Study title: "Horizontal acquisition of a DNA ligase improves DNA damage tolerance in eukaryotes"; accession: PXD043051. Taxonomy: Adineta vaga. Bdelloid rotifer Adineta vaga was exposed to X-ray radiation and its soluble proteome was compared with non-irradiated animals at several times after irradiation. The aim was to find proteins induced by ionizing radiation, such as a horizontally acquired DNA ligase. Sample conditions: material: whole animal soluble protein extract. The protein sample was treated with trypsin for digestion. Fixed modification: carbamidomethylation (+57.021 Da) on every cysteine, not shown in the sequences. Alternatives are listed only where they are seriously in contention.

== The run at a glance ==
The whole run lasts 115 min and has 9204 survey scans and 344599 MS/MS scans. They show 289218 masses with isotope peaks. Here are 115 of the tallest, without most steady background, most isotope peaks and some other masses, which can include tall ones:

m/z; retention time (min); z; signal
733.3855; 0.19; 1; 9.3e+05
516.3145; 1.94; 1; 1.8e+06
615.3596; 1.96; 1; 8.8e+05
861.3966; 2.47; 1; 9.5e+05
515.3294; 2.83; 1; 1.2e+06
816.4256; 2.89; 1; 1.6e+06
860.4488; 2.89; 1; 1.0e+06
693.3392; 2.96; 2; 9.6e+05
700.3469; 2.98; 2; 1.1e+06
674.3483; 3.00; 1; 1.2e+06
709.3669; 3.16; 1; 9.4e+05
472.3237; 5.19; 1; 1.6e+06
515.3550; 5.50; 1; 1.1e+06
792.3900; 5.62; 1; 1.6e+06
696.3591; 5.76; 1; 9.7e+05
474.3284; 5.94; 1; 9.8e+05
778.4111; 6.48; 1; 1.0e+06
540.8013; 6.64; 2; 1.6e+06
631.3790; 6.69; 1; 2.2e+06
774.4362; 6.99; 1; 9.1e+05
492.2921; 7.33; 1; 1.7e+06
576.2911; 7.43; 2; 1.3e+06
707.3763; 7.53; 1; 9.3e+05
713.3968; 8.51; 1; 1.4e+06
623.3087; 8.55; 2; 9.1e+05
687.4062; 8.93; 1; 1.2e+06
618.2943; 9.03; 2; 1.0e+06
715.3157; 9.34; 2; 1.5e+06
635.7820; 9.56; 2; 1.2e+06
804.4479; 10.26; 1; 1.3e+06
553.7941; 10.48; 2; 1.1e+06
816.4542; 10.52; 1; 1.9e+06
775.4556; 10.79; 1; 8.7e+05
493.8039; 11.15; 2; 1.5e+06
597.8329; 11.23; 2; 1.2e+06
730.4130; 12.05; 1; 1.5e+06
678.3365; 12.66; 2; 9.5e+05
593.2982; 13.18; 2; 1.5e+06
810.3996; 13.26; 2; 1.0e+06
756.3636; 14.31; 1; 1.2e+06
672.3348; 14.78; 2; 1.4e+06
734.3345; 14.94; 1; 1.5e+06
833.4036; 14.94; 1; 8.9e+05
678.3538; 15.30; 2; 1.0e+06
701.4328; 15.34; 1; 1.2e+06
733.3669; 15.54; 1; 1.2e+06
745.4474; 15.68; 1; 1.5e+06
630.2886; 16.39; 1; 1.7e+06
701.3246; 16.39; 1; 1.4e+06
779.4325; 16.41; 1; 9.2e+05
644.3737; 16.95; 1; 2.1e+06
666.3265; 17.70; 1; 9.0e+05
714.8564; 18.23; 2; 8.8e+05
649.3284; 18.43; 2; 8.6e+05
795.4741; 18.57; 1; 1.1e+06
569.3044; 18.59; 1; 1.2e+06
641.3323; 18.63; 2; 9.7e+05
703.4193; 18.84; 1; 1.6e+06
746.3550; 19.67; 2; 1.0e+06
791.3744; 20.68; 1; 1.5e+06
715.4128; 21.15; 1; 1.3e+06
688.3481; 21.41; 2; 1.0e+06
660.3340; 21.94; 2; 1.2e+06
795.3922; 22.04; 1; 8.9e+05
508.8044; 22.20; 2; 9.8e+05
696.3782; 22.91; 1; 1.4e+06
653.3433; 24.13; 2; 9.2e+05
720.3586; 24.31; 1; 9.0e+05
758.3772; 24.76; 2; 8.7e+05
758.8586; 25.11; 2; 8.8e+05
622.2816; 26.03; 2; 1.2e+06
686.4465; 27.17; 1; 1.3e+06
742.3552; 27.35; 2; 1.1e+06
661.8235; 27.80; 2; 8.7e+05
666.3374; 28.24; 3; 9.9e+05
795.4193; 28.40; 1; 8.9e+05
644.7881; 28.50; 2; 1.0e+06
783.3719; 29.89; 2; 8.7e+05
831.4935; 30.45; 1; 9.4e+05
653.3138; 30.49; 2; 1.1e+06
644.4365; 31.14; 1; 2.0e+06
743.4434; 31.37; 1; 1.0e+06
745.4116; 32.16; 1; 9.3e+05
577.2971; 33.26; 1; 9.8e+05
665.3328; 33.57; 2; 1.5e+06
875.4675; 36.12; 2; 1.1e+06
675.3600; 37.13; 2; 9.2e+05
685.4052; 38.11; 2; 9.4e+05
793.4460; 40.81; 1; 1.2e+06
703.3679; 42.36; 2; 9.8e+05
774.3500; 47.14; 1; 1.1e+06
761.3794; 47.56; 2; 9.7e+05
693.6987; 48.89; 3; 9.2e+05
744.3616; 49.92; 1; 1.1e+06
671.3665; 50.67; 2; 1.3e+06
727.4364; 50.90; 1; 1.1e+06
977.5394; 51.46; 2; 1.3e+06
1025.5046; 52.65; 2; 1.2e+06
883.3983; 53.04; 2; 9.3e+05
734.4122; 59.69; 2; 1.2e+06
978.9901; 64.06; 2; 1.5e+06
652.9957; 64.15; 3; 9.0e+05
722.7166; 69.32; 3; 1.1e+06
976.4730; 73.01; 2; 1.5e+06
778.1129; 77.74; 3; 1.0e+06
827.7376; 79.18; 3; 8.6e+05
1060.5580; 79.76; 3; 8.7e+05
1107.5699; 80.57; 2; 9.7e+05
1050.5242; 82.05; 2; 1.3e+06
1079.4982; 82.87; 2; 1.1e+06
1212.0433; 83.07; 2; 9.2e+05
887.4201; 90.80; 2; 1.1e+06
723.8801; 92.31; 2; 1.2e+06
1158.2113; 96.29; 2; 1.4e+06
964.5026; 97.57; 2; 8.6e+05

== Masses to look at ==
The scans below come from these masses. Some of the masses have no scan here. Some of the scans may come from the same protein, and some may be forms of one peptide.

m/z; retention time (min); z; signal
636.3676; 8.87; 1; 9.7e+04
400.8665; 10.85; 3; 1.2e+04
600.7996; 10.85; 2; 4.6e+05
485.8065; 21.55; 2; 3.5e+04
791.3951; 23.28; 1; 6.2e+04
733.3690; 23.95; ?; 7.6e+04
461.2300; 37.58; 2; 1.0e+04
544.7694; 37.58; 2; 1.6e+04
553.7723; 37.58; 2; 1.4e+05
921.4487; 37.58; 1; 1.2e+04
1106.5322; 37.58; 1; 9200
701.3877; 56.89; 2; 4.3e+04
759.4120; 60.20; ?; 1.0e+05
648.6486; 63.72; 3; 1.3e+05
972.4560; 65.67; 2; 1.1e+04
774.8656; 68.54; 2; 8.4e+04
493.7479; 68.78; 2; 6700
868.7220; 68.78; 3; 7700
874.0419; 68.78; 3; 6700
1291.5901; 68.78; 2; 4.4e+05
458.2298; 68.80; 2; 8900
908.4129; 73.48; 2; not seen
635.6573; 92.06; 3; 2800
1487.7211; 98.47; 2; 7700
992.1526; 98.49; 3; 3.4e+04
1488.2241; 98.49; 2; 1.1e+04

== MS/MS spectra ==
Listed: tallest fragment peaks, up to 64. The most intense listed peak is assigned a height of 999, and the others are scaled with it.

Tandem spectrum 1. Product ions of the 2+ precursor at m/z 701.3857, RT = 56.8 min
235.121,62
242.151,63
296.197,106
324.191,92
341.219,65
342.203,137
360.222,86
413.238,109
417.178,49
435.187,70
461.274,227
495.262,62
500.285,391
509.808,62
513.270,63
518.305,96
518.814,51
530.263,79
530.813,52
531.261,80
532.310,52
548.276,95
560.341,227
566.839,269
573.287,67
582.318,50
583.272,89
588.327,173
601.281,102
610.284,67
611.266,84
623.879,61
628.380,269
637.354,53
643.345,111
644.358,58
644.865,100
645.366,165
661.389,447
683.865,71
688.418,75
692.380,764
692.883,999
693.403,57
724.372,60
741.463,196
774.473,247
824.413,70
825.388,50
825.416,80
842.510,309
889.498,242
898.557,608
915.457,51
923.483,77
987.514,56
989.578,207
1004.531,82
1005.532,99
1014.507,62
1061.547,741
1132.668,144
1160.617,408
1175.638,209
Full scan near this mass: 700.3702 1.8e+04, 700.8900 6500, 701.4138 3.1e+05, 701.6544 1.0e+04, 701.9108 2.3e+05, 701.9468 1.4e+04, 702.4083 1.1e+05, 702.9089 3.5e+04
Proposed sequence: QLVGDDLTVTNVK [99%]
Protein: Enolase (OKA104_LOCUS20160, A0A813ZLY1, Adineta steineri)
What each peak is: {"b2": 242.151, "b3-NH3": 324.191, "b3": 341.219, "y3": 360.222, "y4": 461.274, "b5-H2O": 495.262, "b5": 513.270, "y5": 560.341, "b6-H2O": 610.284, "b6-NH3": 611.266, "y12²⁺": 637.354, "y6-NH3": 644.358, "y6": 661.389, "precursor-H2O²⁺": 692.380, "precursor-H2O²⁺ iso1": 692.883, "y7": 774.473, "b8-H2O": 824.413, "y8": 889.498, "b9-H2O": 923.483, "y9": 1004.531, "y9 iso1": 1005.532, "y10": 1061.547, "y11": 1160.617}

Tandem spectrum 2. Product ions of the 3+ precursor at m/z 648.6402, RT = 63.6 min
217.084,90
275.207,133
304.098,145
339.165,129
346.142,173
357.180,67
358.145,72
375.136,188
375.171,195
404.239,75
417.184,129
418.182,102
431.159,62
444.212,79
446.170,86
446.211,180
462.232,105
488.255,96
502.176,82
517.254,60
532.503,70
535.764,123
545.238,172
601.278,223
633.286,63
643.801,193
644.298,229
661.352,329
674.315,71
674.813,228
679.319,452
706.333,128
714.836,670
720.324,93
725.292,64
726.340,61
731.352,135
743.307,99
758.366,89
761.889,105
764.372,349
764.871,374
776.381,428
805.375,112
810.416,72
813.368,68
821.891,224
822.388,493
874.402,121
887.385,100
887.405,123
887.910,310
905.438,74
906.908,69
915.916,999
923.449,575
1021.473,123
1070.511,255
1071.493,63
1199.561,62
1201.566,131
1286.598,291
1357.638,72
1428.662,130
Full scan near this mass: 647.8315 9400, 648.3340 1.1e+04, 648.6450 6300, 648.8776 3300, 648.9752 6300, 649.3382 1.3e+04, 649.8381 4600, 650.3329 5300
Proposed sequence: IGMDVAASEFFDEQEKK [99%]
Protein: Enolase (OKA104_LOCUS20160, A0A813ZLY1, Adineta steineri)
What each peak is: {"int SE": 217.084, "y2": 275.207, "int GMD": 304.098, "int MDV": 346.142, "int DVAA": 357.180, "b4": 417.184, "y7²⁺": 462.232, "int DEQE": 502.176, "y8²⁺": 535.764, "y10²⁺": 643.801, "y10²⁺ iso1": 644.298, "y5": 661.352, "y11²⁺": 679.319, "y12-NH3²⁺": 706.333, "y12²⁺": 714.836, "y6-H2O": 758.366, "y13²⁺": 764.372, "y13²⁺ iso1": 764.871, "y6": 776.381, "y14-NH3²⁺": 813.368, "y14²⁺": 821.891, "b9": 874.402, "y15²⁺": 887.405, "y7-H2O": 905.438, "y16-H2O²⁺": 906.908, "y16²⁺": 915.916, "y7": 923.449, "b10": 1021.473, "y8": 1070.511, "y9": 1199.561, "y10": 1286.598, "y11": 1357.638, "y12": 1428.662}

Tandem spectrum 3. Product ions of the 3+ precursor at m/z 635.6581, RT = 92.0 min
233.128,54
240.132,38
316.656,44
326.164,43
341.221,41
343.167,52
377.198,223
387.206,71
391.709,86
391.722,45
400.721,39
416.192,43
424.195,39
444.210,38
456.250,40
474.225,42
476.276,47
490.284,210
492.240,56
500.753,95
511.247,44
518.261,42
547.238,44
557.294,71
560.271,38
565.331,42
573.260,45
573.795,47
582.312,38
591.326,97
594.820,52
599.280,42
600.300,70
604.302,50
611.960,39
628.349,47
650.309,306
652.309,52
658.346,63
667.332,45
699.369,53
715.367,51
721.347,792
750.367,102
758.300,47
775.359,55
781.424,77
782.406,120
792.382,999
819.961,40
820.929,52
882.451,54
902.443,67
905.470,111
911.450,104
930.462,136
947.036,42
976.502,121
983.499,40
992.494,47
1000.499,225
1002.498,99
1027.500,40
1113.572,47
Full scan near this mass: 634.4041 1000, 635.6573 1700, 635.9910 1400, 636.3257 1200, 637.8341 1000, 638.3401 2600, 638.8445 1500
Proposed sequence: VN[+0.9840]QIGSVTEAIAACIMAR [75%]; VNQ[+0.9840]IGSVTEAIAACIMAR [25%]
Too few site-determining ions to place the modification firmly.
Protein: Enolase (OKA104_LOCUS20160, A0A813ZLY1, Adineta steineri)
What each peak is, assuming the first: {"b3": 343.167, "y3": 377.198, "b4": 456.250, "y4": 490.284, "b6": 600.300, "y5": 650.309, "b7": 699.369, "y6": 721.347, "y7-NH3": 775.359, "b8-H2O": 782.406, "y7": 792.382, "y8": 905.470, "b9-H2O": 911.450, "y9": 976.502, "b10": 1000.499, "b11": 1113.572}

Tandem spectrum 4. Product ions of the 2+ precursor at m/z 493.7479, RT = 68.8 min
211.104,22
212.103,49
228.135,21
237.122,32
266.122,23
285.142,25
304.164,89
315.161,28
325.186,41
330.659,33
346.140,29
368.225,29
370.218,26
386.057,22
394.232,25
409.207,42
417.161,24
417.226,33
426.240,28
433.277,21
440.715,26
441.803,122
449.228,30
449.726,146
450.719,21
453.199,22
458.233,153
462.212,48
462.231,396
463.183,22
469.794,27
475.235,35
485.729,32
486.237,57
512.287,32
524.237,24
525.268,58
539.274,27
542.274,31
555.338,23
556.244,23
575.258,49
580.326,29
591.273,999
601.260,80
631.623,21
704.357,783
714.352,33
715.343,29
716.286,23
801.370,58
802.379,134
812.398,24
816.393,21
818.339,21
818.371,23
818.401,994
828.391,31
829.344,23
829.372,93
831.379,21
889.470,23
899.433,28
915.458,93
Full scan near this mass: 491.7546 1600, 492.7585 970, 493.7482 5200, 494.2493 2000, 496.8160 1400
Proposed sequence: APNIESAER [99%]
Protein: Enolase (OKA104_LOCUS20160, A0A813ZLY1, Adineta steineri)
What each peak is: {"int PN": 212.103, "int NI": 228.135, "y2": 304.164, "int PNI": 325.186, "int ESAE": 417.161, "y8-H2O²⁺": 449.228, "y8²⁺": 458.233, "y4": 462.231, "b5": 525.268, "y5": 591.273, "y6": 704.357, "y7-NH3": 801.370, "y7": 818.401, "y8": 915.458}

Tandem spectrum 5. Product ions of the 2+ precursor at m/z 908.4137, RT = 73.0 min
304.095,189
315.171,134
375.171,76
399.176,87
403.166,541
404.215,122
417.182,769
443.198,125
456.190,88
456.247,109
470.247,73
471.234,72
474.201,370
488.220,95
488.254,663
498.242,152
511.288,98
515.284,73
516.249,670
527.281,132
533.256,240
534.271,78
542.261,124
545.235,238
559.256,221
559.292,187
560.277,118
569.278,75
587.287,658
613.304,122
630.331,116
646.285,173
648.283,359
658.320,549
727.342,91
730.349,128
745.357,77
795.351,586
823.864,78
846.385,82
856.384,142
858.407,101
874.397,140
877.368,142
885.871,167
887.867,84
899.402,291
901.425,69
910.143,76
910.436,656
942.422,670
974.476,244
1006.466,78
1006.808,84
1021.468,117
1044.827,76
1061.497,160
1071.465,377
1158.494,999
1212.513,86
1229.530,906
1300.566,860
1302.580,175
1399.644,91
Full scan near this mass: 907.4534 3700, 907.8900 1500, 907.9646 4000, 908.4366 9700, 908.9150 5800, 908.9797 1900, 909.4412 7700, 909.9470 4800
Relative to scan 2, this peptide measures about 128.09 Da lighter. The peaks in common include scan 2's b4, b9 and b10. Shifted by that mass: scan 2's y5 to 533.256 (y4 here), y6 to 648.283 (y5 here), y7 to 795.351 (y6 here), y8 to 942.422 (y7 here), y9 to 1071.465 (y8 here).
Proposed sequence: IGMDVAASEFFDEQEK [99%]
Protein: Enolase (OKA104_LOCUS20160, A0A813ZLY1, Adineta steineri)
What each peak is: {"int GMD": 304.095, "b4-H2O": 399.176, "int GMDV": 403.166, "y3": 404.215, "b4": 417.182, "a5": 488.254, "b5-H2O": 498.242, "b5": 516.249, "y4": 533.256, "a6": 559.292, "b6-H2O": 569.278, "b6": 587.287, "a7": 630.331, "y5": 648.283, "b7": 658.320, "b8-H2O": 727.342, "b8": 745.357, "y6": 795.351, "b9-H2O": 856.384, "b9": 874.397, "precursor-H2O²⁺": 899.402, "y7": 942.422, "b10": 1021.468, "y8": 1071.465, "y9": 1158.494, "y10-NH3": 1212.513, "y10": 1229.530, "y11": 1300.566, "y12": 1399.644}

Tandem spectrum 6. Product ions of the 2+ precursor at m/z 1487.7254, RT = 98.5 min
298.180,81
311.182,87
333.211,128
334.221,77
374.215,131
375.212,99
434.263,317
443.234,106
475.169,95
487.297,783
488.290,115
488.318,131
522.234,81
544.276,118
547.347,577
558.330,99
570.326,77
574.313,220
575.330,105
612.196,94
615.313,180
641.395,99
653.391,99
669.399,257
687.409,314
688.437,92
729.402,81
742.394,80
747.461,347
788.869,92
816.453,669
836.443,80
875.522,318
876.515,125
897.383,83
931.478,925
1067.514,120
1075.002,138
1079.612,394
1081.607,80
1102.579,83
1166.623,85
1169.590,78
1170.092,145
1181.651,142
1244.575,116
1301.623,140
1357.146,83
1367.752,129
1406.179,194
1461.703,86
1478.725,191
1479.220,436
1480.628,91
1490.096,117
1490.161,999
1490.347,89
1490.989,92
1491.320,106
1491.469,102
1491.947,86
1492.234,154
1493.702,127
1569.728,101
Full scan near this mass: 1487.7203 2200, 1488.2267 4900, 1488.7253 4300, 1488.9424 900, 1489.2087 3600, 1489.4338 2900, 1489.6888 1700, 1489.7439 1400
Proposed sequence: unidentified

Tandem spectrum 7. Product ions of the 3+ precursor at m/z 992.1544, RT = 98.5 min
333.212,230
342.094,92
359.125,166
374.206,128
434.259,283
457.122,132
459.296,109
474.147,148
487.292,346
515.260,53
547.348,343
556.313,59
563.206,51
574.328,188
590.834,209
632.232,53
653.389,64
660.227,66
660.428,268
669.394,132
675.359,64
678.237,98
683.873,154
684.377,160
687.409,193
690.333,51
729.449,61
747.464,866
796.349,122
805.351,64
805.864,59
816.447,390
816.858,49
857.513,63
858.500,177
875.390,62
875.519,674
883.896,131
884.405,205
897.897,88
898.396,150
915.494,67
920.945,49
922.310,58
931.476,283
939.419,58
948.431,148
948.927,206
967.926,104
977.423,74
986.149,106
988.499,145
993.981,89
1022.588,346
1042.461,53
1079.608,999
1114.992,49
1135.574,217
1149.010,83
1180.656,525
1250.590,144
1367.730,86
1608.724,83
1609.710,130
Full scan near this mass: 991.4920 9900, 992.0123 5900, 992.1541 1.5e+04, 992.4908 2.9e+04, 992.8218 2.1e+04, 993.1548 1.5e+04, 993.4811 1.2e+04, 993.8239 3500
Proposed sequence: none found

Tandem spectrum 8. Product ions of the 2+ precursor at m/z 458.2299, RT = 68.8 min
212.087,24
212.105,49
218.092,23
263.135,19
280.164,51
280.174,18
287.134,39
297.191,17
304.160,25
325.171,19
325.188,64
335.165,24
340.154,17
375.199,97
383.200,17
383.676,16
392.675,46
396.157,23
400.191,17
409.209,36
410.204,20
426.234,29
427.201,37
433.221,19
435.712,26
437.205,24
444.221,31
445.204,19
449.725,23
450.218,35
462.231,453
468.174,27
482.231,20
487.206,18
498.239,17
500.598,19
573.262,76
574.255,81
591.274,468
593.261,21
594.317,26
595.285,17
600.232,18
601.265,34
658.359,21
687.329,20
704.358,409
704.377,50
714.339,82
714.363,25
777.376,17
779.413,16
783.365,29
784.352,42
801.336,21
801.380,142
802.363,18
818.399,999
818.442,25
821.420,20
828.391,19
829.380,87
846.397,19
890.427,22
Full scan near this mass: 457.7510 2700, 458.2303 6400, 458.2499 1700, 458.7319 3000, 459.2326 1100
Relative to scan 4, the neutral mass is about 71.04 Da lighter. The two peak together, so the shorter may have broken off the longer in the ion source. The peaks in common include that scan's y2, y4, y5, y6 and y7.
Proposed sequence: PNIESAER [99%]
Protein: Enolase (OKA104_LOCUS20160, A0A813ZLY1, Adineta steineri)
What each peak is: {"b2": 212.105, "y2-NH3": 287.134, "a3": 297.191, "y2": 304.160, "b3": 325.188, "y3": 375.199, "b4-NH3": 437.205, "y4-H2O": 444.221, "y4-NH3": 445.204, "y4": 462.231, "y5-H2O": 573.262, "y5": 591.274, "y6-NH3": 687.329, "y6": 704.358, "y7-NH3": 801.380, "y7": 818.399}

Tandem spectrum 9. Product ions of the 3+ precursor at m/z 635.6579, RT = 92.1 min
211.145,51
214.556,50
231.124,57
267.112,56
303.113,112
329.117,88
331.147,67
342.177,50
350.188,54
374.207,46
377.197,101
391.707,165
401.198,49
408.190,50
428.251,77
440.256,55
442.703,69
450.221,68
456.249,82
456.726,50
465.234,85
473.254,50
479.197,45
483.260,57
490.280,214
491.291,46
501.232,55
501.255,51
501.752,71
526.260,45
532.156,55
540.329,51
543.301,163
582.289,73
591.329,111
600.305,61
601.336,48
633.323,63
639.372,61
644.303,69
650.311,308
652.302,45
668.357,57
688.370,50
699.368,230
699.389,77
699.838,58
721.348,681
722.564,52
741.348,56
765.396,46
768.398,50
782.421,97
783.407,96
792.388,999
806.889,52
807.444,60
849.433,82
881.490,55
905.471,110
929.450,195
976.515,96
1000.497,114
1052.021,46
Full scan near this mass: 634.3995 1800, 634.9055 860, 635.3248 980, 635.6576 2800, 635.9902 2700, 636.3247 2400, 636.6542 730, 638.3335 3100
Proposed sequence: VN[+0.9840]QIGSVTEAIAACIMAR [60%]; VNQ[+0.9840]IGSVTEAIAACIMAR [25%]
Too few site-determining ions to place the modification firmly.
Protein: Enolase (OKA104_LOCUS20160, A0A813ZLY1, Adineta steineri)
What each peak is, assuming the first: {"int AAC": 303.113, "y3": 377.197, "a4": 428.251, "b4": 456.249, "y4-NH3": 473.254, "y4": 490.280, "b6-H2O": 582.289, "b6": 600.305, "y5": 650.311, "b7": 699.368, "y6": 721.348, "y7": 792.388, "y8": 905.471, "b9": 929.450, "y9": 976.515, "b10": 1000.497}

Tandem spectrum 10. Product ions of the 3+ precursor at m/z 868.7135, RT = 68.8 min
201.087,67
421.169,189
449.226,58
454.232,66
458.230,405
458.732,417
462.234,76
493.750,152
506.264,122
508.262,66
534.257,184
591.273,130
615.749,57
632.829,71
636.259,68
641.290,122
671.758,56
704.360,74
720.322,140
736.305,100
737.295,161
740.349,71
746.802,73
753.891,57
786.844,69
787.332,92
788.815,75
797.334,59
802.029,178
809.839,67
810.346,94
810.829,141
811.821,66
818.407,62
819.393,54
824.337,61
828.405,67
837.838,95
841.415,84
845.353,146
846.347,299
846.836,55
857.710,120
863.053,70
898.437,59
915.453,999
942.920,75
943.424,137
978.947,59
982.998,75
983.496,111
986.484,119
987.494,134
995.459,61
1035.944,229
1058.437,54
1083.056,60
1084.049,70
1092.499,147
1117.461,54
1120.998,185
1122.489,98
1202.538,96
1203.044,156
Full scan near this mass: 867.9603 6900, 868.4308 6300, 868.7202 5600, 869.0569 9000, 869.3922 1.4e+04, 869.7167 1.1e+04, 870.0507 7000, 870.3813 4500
Proposed sequence: AEYGLDATNVGDEGGFAPNIESAER + a sodium ion in place of a proton (+21.982 Da) (site open) [40%]
Protein: Enolase (OKA104_LOCUS20160, A0A813ZLY1, Adineta steineri), if the peptide is right
What each peak is: {"b2": 201.087, "b4": 421.169, "y8-H2O²⁺": 449.226, "int PNIE": 454.232, "y8²⁺": 458.230, "y8²⁺ iso1": 458.732, "y4": 462.234, "y9²⁺": 493.750, "a5": 506.264, "b5": 534.257, "y5": 591.273, "y6": 704.360, "b7": 720.322, "y23³⁺": 802.029, "y7": 818.407, "precursor-NH3³⁺": 863.053, "y8-NH3": 898.437, "y8": 915.453, "y18²⁺": 942.920, "y18²⁺ iso1": 943.424, "y9": 986.484, "y9 iso1": 987.494, "y20²⁺": 1035.944, "y21²⁺": 1092.499, "y22²⁺": 1120.998, "y23²⁺": 1202.538, "y23²⁺ iso1": 1203.044}

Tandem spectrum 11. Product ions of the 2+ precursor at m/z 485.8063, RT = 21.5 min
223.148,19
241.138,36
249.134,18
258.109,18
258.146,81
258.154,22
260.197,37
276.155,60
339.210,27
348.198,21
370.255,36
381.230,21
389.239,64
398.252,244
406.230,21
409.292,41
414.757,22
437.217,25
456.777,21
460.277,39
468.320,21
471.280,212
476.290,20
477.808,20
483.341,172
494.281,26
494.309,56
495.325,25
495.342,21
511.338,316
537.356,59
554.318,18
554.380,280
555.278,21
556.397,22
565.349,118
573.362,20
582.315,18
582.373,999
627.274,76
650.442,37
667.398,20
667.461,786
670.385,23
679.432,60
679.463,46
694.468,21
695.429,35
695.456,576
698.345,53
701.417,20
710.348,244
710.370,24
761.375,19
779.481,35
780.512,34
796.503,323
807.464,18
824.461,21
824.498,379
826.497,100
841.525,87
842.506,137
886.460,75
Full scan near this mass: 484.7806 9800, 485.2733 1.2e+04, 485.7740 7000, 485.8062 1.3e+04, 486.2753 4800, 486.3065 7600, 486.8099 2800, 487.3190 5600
Proposed sequence: RIQLAIEK [95%]
Protein: Enolase (OKA104_LOCUS20160, A0A813ZLY1, Adineta steineri)
What each peak is: {"y2-H2O": 258.146, "y2": 276.155, "a3": 370.255, "y3": 389.239, "b3": 398.252, "y4": 460.277, "a4": 483.341, "b4-NH3": 494.309, "b4": 511.338, "a5": 554.380, "b5-NH3": 565.349, "y5": 573.362, "b5": 582.373, "a6": 667.461, "b6": 695.456, "y6": 701.417, "a7": 796.503, "b7-NH3": 807.464, "b7": 824.498}

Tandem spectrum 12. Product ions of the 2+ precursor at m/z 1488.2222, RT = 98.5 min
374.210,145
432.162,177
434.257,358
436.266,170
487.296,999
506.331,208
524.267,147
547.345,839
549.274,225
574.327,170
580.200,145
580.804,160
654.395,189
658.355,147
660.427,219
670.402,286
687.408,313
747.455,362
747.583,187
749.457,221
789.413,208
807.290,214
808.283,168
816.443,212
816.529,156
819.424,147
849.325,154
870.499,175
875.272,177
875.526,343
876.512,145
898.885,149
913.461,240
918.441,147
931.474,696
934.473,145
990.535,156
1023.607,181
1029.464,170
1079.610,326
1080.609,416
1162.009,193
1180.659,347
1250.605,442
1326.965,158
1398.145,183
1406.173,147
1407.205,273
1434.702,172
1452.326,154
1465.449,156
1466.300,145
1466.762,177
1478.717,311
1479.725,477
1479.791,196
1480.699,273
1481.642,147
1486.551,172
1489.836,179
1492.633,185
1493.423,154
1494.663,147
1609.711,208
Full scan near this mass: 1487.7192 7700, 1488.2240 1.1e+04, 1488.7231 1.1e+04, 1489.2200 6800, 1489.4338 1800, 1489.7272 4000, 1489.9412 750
Proposed sequence: unidentified

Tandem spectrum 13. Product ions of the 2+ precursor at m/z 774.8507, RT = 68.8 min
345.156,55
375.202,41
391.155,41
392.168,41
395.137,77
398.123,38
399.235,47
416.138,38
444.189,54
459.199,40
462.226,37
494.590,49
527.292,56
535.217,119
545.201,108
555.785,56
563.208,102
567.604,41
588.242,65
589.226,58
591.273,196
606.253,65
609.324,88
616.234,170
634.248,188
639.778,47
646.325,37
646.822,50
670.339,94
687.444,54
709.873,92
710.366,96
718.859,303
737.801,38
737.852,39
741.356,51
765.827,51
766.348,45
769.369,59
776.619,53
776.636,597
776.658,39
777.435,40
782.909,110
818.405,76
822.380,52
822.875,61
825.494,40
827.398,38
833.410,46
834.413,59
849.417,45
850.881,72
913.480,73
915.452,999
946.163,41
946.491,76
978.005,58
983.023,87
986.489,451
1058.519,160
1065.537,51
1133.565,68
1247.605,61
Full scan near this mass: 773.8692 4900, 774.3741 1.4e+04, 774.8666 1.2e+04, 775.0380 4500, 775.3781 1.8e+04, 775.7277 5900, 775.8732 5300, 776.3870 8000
Compared with scan 4, this peptide measures about 562.21 Da heavier. Recurring here: scan 4's y4, y5, y7 and y8.
Proposed sequence: GDEGGFAPNIESAER [99%]
Protein: Enolase (OKA104_LOCUS20160, A0A813ZLY1, Adineta steineri)
What each peak is: {"y3": 375.202, "b5-H2O": 398.123, "b5": 416.138, "y4": 462.226, "a6": 535.217, "b6-H2O": 545.201, "b6": 563.208, "y5": 591.273, "a7": 606.253, "b7-H2O": 616.234, "b7": 634.248, "precursor-NH3²⁺": 766.348, "y7": 818.405, "y8": 915.452, "y9": 986.489, "y10": 1133.565, "y12": 1247.605}

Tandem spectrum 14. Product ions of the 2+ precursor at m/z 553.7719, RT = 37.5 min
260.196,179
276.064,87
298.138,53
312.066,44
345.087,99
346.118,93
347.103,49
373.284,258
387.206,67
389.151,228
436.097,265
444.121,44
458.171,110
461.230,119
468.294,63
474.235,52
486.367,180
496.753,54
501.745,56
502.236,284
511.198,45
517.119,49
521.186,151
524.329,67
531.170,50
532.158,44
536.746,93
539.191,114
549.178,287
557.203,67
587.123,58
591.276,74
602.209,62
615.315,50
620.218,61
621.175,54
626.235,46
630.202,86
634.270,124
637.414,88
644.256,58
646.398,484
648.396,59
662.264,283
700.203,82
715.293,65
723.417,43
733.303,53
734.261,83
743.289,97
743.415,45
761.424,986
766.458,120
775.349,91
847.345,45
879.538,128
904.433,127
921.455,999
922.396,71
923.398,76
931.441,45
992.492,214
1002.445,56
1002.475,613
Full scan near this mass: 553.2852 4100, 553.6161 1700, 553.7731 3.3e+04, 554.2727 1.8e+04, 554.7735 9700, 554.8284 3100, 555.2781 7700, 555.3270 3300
Proposed sequence: NACDCLLLK [99%]
Protein: Enolase (OKA104_LOCUS20160, A0A813ZLY1, Adineta steineri)
What each peak is: {"y2": 260.196, "int CD": 276.064, "b3": 346.118, "int ACD": 347.103, "y3": 373.284, "int CLL": 387.206, "int DCL": 389.151, "int CDC": 436.097, "b4-NH3": 444.121, "y7²⁺": 461.230, "y4": 486.367, "y8²⁺": 496.753, "int DCLL": 502.236, "int CDCL": 549.178, "b5": 621.175, "y5": 646.398, "b6": 734.261, "y6-H2O": 743.415, "y6": 761.424, "b7": 847.345, "y7-NH3": 904.433, "y7": 921.455, "y8": 992.492}

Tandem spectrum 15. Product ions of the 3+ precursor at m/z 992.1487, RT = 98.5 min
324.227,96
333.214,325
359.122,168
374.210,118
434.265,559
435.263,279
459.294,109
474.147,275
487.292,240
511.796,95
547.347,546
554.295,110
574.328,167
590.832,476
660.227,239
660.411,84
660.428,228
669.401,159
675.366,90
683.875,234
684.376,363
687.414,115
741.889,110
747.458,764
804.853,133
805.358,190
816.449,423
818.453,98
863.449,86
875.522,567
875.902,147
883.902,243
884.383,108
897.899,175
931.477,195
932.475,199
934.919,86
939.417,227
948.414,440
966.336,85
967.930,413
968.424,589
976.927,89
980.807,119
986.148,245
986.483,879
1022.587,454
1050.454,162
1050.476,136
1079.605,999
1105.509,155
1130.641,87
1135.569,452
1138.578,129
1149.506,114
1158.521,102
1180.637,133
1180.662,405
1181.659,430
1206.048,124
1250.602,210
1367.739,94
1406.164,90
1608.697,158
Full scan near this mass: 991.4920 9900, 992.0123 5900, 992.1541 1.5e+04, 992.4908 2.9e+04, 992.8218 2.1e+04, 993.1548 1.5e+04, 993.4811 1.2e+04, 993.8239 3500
Proposed sequence: YPIISIEDGFDQDDWTGFETLLTAVK as its M+1 isotope [55%]; PYIISIEDGFDQDDWTGFETLLTAVK as its M+1 isotope [30%]
The peaks leave doubt about the order of one residue pair.
Protein: Enolase (OKA104_LOCUS20160, A0A813ZLY1, Adineta steineri), if the peptide is right
What each peak is, assuming the first: {"b3": 374.210, "a4": 459.294, "b4": 487.292, "b5": 574.328, "b6-H2O": 669.401, "b6": 687.414, "b7": 816.449, "b8": 931.477, "b8 iso1": 932.475, "precursor-NH3³⁺": 986.148, "precursor-NH3³⁺ iso1": 986.483, "b10": 1135.569, "b11": 1250.602, "b14": 1608.697}

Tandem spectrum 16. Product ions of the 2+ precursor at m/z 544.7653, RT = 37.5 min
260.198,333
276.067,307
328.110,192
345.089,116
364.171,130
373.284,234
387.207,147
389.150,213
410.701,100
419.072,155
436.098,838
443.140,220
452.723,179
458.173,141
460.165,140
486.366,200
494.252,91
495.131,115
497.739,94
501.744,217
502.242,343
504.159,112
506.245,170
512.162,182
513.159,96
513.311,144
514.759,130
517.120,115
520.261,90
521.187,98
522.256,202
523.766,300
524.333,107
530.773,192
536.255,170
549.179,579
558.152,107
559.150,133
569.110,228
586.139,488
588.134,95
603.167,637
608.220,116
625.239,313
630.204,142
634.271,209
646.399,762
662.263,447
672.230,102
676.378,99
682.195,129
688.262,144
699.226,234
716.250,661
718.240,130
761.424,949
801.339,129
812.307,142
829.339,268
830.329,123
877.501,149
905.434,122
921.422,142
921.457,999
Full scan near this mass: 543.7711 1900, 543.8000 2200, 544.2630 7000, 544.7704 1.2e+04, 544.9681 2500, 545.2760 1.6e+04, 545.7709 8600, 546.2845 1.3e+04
Proposed sequence: unknown

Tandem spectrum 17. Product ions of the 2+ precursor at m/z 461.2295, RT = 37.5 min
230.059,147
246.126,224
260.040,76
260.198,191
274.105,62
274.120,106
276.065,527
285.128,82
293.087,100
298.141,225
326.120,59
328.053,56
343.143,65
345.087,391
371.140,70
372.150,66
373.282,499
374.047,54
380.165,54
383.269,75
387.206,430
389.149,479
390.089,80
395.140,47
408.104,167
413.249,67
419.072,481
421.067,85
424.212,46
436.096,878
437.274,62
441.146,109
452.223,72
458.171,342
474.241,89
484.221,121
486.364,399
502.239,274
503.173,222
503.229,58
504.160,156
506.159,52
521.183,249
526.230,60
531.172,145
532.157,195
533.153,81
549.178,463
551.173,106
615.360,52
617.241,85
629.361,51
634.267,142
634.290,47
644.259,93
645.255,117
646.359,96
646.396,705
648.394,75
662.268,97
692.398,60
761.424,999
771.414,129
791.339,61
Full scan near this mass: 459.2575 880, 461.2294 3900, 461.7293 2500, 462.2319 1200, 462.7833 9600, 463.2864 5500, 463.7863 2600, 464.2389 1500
Against scan 14, this peptide measures about 185.08 Da lighter. The two peak together, so the shorter may have broken off the longer in the ion source. Shared peaks include scan 14's y2, y3, y4, y5 and y6. Moved by the same mass: that scan's b5 to 436.096 (b3 here), b6 to 549.178 (b4 here), b7 to 662.268 (b5 here).
Proposed sequence: CDCLLLK [98%]
Protein: Enolase (OKA104_LOCUS20160, A0A813ZLY1, Adineta steineri)
What each peak is: {"int CL-CO": 246.126, "y2": 260.198, "int CL": 274.120, "b2": 276.065, "y3": 373.282, "int CLL": 387.206, "int DCL": 389.149, "a3": 408.104, "b3": 436.096, "precursor-H2O²⁺": 452.223, "y4": 486.364, "a4": 521.183, "b4-H2O": 531.172, "b4": 549.178, "a5": 634.267, "b5-H2O": 644.259, "y5": 646.396, "b5": 662.268, "y6": 761.424}

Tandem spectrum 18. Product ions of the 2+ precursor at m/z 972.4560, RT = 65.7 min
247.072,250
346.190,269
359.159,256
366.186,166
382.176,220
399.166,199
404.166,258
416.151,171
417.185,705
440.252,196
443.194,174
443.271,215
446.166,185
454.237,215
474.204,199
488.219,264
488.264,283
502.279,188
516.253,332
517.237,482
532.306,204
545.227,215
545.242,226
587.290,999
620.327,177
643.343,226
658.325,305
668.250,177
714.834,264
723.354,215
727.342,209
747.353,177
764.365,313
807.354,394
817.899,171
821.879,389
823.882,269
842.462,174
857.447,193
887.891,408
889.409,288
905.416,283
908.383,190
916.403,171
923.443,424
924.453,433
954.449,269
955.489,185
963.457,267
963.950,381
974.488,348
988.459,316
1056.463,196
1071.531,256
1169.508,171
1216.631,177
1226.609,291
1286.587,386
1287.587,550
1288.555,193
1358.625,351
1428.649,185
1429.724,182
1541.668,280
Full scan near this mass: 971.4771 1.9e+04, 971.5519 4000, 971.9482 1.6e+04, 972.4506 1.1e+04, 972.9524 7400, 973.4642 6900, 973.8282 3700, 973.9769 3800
The same neutral mass as scan 2, in a different charge state, but 2 min later. The peaks in common include scan 2's b4, y7, y10, y12, y12²⁺, y13²⁺ and y14²⁺.
Proposed sequence: IGMDVAASEFFDEQEKK [90%]
Protein: Enolase (OKA104_LOCUS20160, A0A813ZLY1, Adineta steineri)
What each peak is: {"b4-H2O": 399.166, "b4": 417.185, "b5": 516.253, "y4": 532.306, "b6": 587.290, "y5-H2O": 643.343, "b7": 658.325, "y12²⁺": 714.834, "b8-H2O": 727.342, "y13²⁺": 764.365, "y14²⁺": 821.879, "y7": 923.443, "y7 iso1": 924.453, "precursor-H2O²⁺": 963.457, "precursor-NH3²⁺": 963.950, "y10": 1286.587, "y10 iso1": 1287.587, "y12": 1428.649}

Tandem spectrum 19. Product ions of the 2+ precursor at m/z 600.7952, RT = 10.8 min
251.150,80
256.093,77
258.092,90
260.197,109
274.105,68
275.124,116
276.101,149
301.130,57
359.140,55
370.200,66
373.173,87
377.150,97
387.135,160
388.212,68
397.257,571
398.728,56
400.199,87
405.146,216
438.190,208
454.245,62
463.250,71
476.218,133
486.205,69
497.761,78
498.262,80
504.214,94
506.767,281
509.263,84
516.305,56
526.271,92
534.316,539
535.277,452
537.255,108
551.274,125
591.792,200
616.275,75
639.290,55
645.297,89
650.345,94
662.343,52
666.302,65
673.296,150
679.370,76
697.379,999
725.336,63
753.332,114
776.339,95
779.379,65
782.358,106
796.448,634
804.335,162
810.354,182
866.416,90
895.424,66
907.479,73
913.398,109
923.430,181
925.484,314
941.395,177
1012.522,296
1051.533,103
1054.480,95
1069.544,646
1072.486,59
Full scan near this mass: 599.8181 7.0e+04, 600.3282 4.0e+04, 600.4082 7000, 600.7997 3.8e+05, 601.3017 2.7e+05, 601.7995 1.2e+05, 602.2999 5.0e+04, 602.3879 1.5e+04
Proposed sequence: MGSEVYHHLK [99%]
Protein: Enolase (OKA104_LOCUS20160, A0A813ZLY1, Adineta steineri)
What each peak is: {"int HL": 251.150, "int GSE-H2O": 256.093, "b3-H2O": 258.092, "y2": 260.197, "int GSE": 274.105, "int HH": 275.124, "b3": 276.101, "int YH": 301.130, "int GSEV": 373.173, "a4": 377.150, "b4-H2O": 387.135, "int HHL": 388.212, "y3": 397.257, "y6²⁺": 398.728, "int VYH": 400.199, "b4": 405.146, "int YHH": 438.190, "y7-H2O²⁺": 454.245, "y7²⁺": 463.250, "a5": 476.218, "b5-H2O": 486.205, "y8-H2O²⁺": 497.761, "y8-H2O²⁺ iso1": 498.262, "b5": 504.214, "y8²⁺": 506.767, "y4-H2O": 516.305, "y9-H2O²⁺": 526.271, "y4": 534.316, "y9²⁺": 535.277, "int VYHH": 537.255, "int YHHL": 551.274, "precursor-H2O²⁺": 591.792, "y5": 697.379, "a7": 776.339, "y6": 796.448, "b7": 804.335, "y7-H2O": 907.479, "a8": 913.398, "y7": 925.484, "b8": 941.395, "y8": 1012.522, "y9-H2O": 1051.533, "b9": 1054.480, "y9": 1069.544}

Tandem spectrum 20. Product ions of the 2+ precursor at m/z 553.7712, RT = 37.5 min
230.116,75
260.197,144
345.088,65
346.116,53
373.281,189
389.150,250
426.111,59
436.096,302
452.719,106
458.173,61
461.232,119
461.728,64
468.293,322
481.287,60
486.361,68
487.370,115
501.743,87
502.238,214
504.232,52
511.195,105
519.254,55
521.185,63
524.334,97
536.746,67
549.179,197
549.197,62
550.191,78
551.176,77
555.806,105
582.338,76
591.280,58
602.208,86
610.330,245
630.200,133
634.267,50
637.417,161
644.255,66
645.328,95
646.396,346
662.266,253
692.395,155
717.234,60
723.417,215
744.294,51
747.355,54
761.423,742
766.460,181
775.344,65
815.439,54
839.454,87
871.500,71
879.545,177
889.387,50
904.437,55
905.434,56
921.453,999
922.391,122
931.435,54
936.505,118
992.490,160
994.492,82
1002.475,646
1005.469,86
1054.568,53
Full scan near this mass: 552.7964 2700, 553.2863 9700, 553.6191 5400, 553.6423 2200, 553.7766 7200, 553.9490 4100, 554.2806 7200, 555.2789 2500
The same precursor as scan 14 and at about the same time. Shared peaks include that scan's y2, y3, y4, y5, y6, y7, y7²⁺ and y8.
Proposed sequence: NACDCLLLK [99%]
Protein: Enolase (OKA104_LOCUS20160, A0A813ZLY1, Adineta steineri)
What each peak is: {"y2": 260.197, "b3": 346.116, "y3": 373.281, "int DCL": 389.150, "int CDC": 436.096, "y7-NH3²⁺": 452.719, "y7²⁺": 461.232, "y4": 486.361, "int CDCL": 549.179, "y5": 646.396, "b6-NH3": 717.234, "y6": 761.423, "y7": 921.453, "y8": 992.490}

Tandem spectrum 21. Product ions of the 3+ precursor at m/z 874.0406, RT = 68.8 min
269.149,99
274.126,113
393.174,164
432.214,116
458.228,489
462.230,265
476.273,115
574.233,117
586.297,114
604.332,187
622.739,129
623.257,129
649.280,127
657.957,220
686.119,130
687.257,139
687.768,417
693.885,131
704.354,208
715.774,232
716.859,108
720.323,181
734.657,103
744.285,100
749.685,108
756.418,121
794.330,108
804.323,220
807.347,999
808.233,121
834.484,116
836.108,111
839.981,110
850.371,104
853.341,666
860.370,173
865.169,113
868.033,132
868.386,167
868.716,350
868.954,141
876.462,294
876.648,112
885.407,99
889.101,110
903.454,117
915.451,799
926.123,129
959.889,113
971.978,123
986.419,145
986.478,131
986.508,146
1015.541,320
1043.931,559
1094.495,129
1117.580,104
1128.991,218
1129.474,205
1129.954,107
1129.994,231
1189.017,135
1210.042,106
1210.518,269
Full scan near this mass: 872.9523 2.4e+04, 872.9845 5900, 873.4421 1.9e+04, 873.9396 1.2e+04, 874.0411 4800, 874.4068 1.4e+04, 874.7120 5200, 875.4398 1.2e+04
Proposed sequence: AEYGLDATNVGDEGGFAPNIESAER plus a calcium ion in place of two protons (+37.947 Da), site not determined [40%]
Protein: Enolase (OKA104_LOCUS20160, A0A813ZLY1, Adineta steineri), if the peptide is right
What each peak is: {"y8²⁺": 458.228, "y4": 462.230, "b6": 649.280, "y6": 704.354, "b7": 720.323, "y23³⁺": 807.347, "precursor-H2O³⁺": 868.033, "y8": 915.451, "y19²⁺": 986.419, "y9": 986.478, "y20²⁺": 1043.931, "y22²⁺": 1128.991, "y23²⁺": 1210.518}

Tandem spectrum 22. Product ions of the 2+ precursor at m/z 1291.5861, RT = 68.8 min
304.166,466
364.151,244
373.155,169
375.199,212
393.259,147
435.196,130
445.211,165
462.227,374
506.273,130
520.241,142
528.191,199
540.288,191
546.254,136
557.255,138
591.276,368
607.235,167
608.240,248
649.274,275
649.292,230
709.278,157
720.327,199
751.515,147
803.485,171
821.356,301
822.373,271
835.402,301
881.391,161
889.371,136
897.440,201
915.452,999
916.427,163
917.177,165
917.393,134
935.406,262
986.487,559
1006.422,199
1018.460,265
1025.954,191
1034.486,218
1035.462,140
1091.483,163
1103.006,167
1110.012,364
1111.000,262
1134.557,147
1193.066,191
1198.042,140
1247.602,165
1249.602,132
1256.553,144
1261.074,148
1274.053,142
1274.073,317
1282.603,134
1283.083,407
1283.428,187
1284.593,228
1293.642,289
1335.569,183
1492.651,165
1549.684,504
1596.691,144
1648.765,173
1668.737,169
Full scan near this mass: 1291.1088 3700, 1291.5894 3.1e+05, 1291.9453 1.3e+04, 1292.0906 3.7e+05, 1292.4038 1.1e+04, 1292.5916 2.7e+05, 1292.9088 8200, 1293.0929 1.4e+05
Against scan 13, the neutral mass is about 1033.47 Da heavier. The peaks in common include that scan's y3, y4, y5, y8, y9 and y12. Moved by the same mass: scan 13's b6 to 1596.691 (b16 here).
Proposed sequence: AEYGLDATNVGDEGGFAPNIESAER [99%]
Protein: Enolase (OKA104_LOCUS20160, A0A813ZLY1, Adineta steineri)
What each peak is: {"y2": 304.166, "b3": 364.151, "y3": 375.199, "y4-NH3": 445.211, "y4": 462.227, "y5": 591.276, "b6": 649.274, "b7": 720.327, "b8": 821.356, "y17²⁺": 881.391, "y8-H2O": 897.440, "y8": 915.452, "b9-H2O": 917.393, "b9": 935.406, "y9": 986.487, "b10": 1034.486, "b11": 1091.483, "y22²⁺": 1110.012, "y12": 1247.602, "precursor-H2O²⁺": 1282.603, "precursor-NH3²⁺": 1283.083, "b13": 1335.569, "b16": 1596.691}

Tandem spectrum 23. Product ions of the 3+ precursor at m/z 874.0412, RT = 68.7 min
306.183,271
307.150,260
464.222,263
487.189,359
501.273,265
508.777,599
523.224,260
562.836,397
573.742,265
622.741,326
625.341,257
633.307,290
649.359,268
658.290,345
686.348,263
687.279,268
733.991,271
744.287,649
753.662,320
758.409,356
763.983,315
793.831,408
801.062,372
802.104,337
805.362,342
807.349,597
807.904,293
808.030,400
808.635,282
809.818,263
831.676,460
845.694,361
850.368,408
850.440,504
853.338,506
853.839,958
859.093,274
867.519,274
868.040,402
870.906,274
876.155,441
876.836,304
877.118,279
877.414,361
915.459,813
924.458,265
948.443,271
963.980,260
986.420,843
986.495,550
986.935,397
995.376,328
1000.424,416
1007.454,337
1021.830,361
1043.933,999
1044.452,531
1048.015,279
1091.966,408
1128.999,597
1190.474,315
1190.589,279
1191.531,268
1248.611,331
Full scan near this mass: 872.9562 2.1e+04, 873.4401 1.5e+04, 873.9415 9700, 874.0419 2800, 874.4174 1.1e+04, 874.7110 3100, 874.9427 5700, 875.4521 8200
Proposed sequence: AEYGLDATNVGDEGGFAPNIESAER plus a calcium ion in place of two protons (+37.947 Da), site not determined [40%]
Protein: Enolase (OKA104_LOCUS20160, A0A813ZLY1, Adineta steineri), if the peptide is right
What each peak is: {"y6-H2O": 686.348, "y15²⁺": 793.831, "y23³⁺": 807.349, "y24³⁺": 850.368, "precursor-H2O³⁺": 868.040, "y8": 915.459, "y19²⁺": 986.420, "y9": 986.495, "y20²⁺": 1043.933, "y21-NH3²⁺": 1091.966, "y22²⁺": 1128.999, "y11": 1190.589}

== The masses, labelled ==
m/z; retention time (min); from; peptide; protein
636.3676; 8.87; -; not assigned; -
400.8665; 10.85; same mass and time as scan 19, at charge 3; MGSEVYHHLK; Enolase (A0A813ZLY1)
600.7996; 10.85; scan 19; MGSEVYHHLK; Enolase (A0A813ZLY1)
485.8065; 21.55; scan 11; RIQLAIEK; Enolase (A0A813ZLY1)
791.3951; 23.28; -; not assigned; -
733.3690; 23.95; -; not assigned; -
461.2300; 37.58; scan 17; CDCLLLK; Enolase (A0A813ZLY1)
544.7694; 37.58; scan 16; not assigned; -
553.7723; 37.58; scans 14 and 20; NACDCLLLK; Enolase (A0A813ZLY1)
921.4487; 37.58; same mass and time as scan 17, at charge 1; CDCLLLK; Enolase (A0A813ZLY1)
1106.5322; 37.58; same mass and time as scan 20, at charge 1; NACDCLLLK; Enolase (A0A813ZLY1)
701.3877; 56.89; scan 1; QLVGDDLTVTNVK; Enolase (A0A813ZLY1)
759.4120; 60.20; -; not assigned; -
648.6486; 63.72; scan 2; IGMDVAASEFFDEQEKK; Enolase (A0A813ZLY1)
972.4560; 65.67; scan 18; IGMDVAASEFFDEQEKK; Enolase (A0A813ZLY1)
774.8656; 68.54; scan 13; GDEGGFAPNIESAER; Enolase (A0A813ZLY1)
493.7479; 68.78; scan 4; APNIESAER; Enolase (A0A813ZLY1)
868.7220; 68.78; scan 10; AEYGLDATNVGDEGGFAPNIESAER and a sodium ion in place of a proton (+21.982 Da), position not fixed by the fragments (only a guess); Enolase (A0A813ZLY1), if the peptide is right
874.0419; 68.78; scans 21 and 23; AEYGLDATNVGDEGGFAPNIESAER plus a calcium ion in place of two protons (+37.947 Da), site not determined (only a guess); Enolase (A0A813ZLY1), if the peptide is right
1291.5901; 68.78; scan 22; AEYGLDATNVGDEGGFAPNIESAER; Enolase (A0A813ZLY1)
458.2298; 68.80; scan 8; PNIESAER; Enolase (A0A813ZLY1)
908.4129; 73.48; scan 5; IGMDVAASEFFDEQEK; Enolase (A0A813ZLY1)
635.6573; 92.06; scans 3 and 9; VN[+0.9840]QIGSVTEAIAACIMAR (site uncertain); Enolase (A0A813ZLY1)
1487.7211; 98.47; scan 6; not assigned; -
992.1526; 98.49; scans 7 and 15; YPIISIEDGFDQDDWTGFETLLTAVK as its M+1 isotope (uncertain); Enolase (A0A813ZLY1), if the peptide is right
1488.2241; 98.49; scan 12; not assigned; -

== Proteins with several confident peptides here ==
- Scans 1, 2, 3, 4, 5, 8, 9, 11, 13, 14, 17, 18, 19, 20 and 22: 12 peptides of Enolase (OKA104_LOCUS20160, A0A813ZLY1, Adineta steineri). These scans cover residues 184-193, 198-222, 242-258 and 318-365 of its 436 residues. Scans 10, 15, 21 and 23 may belong here too.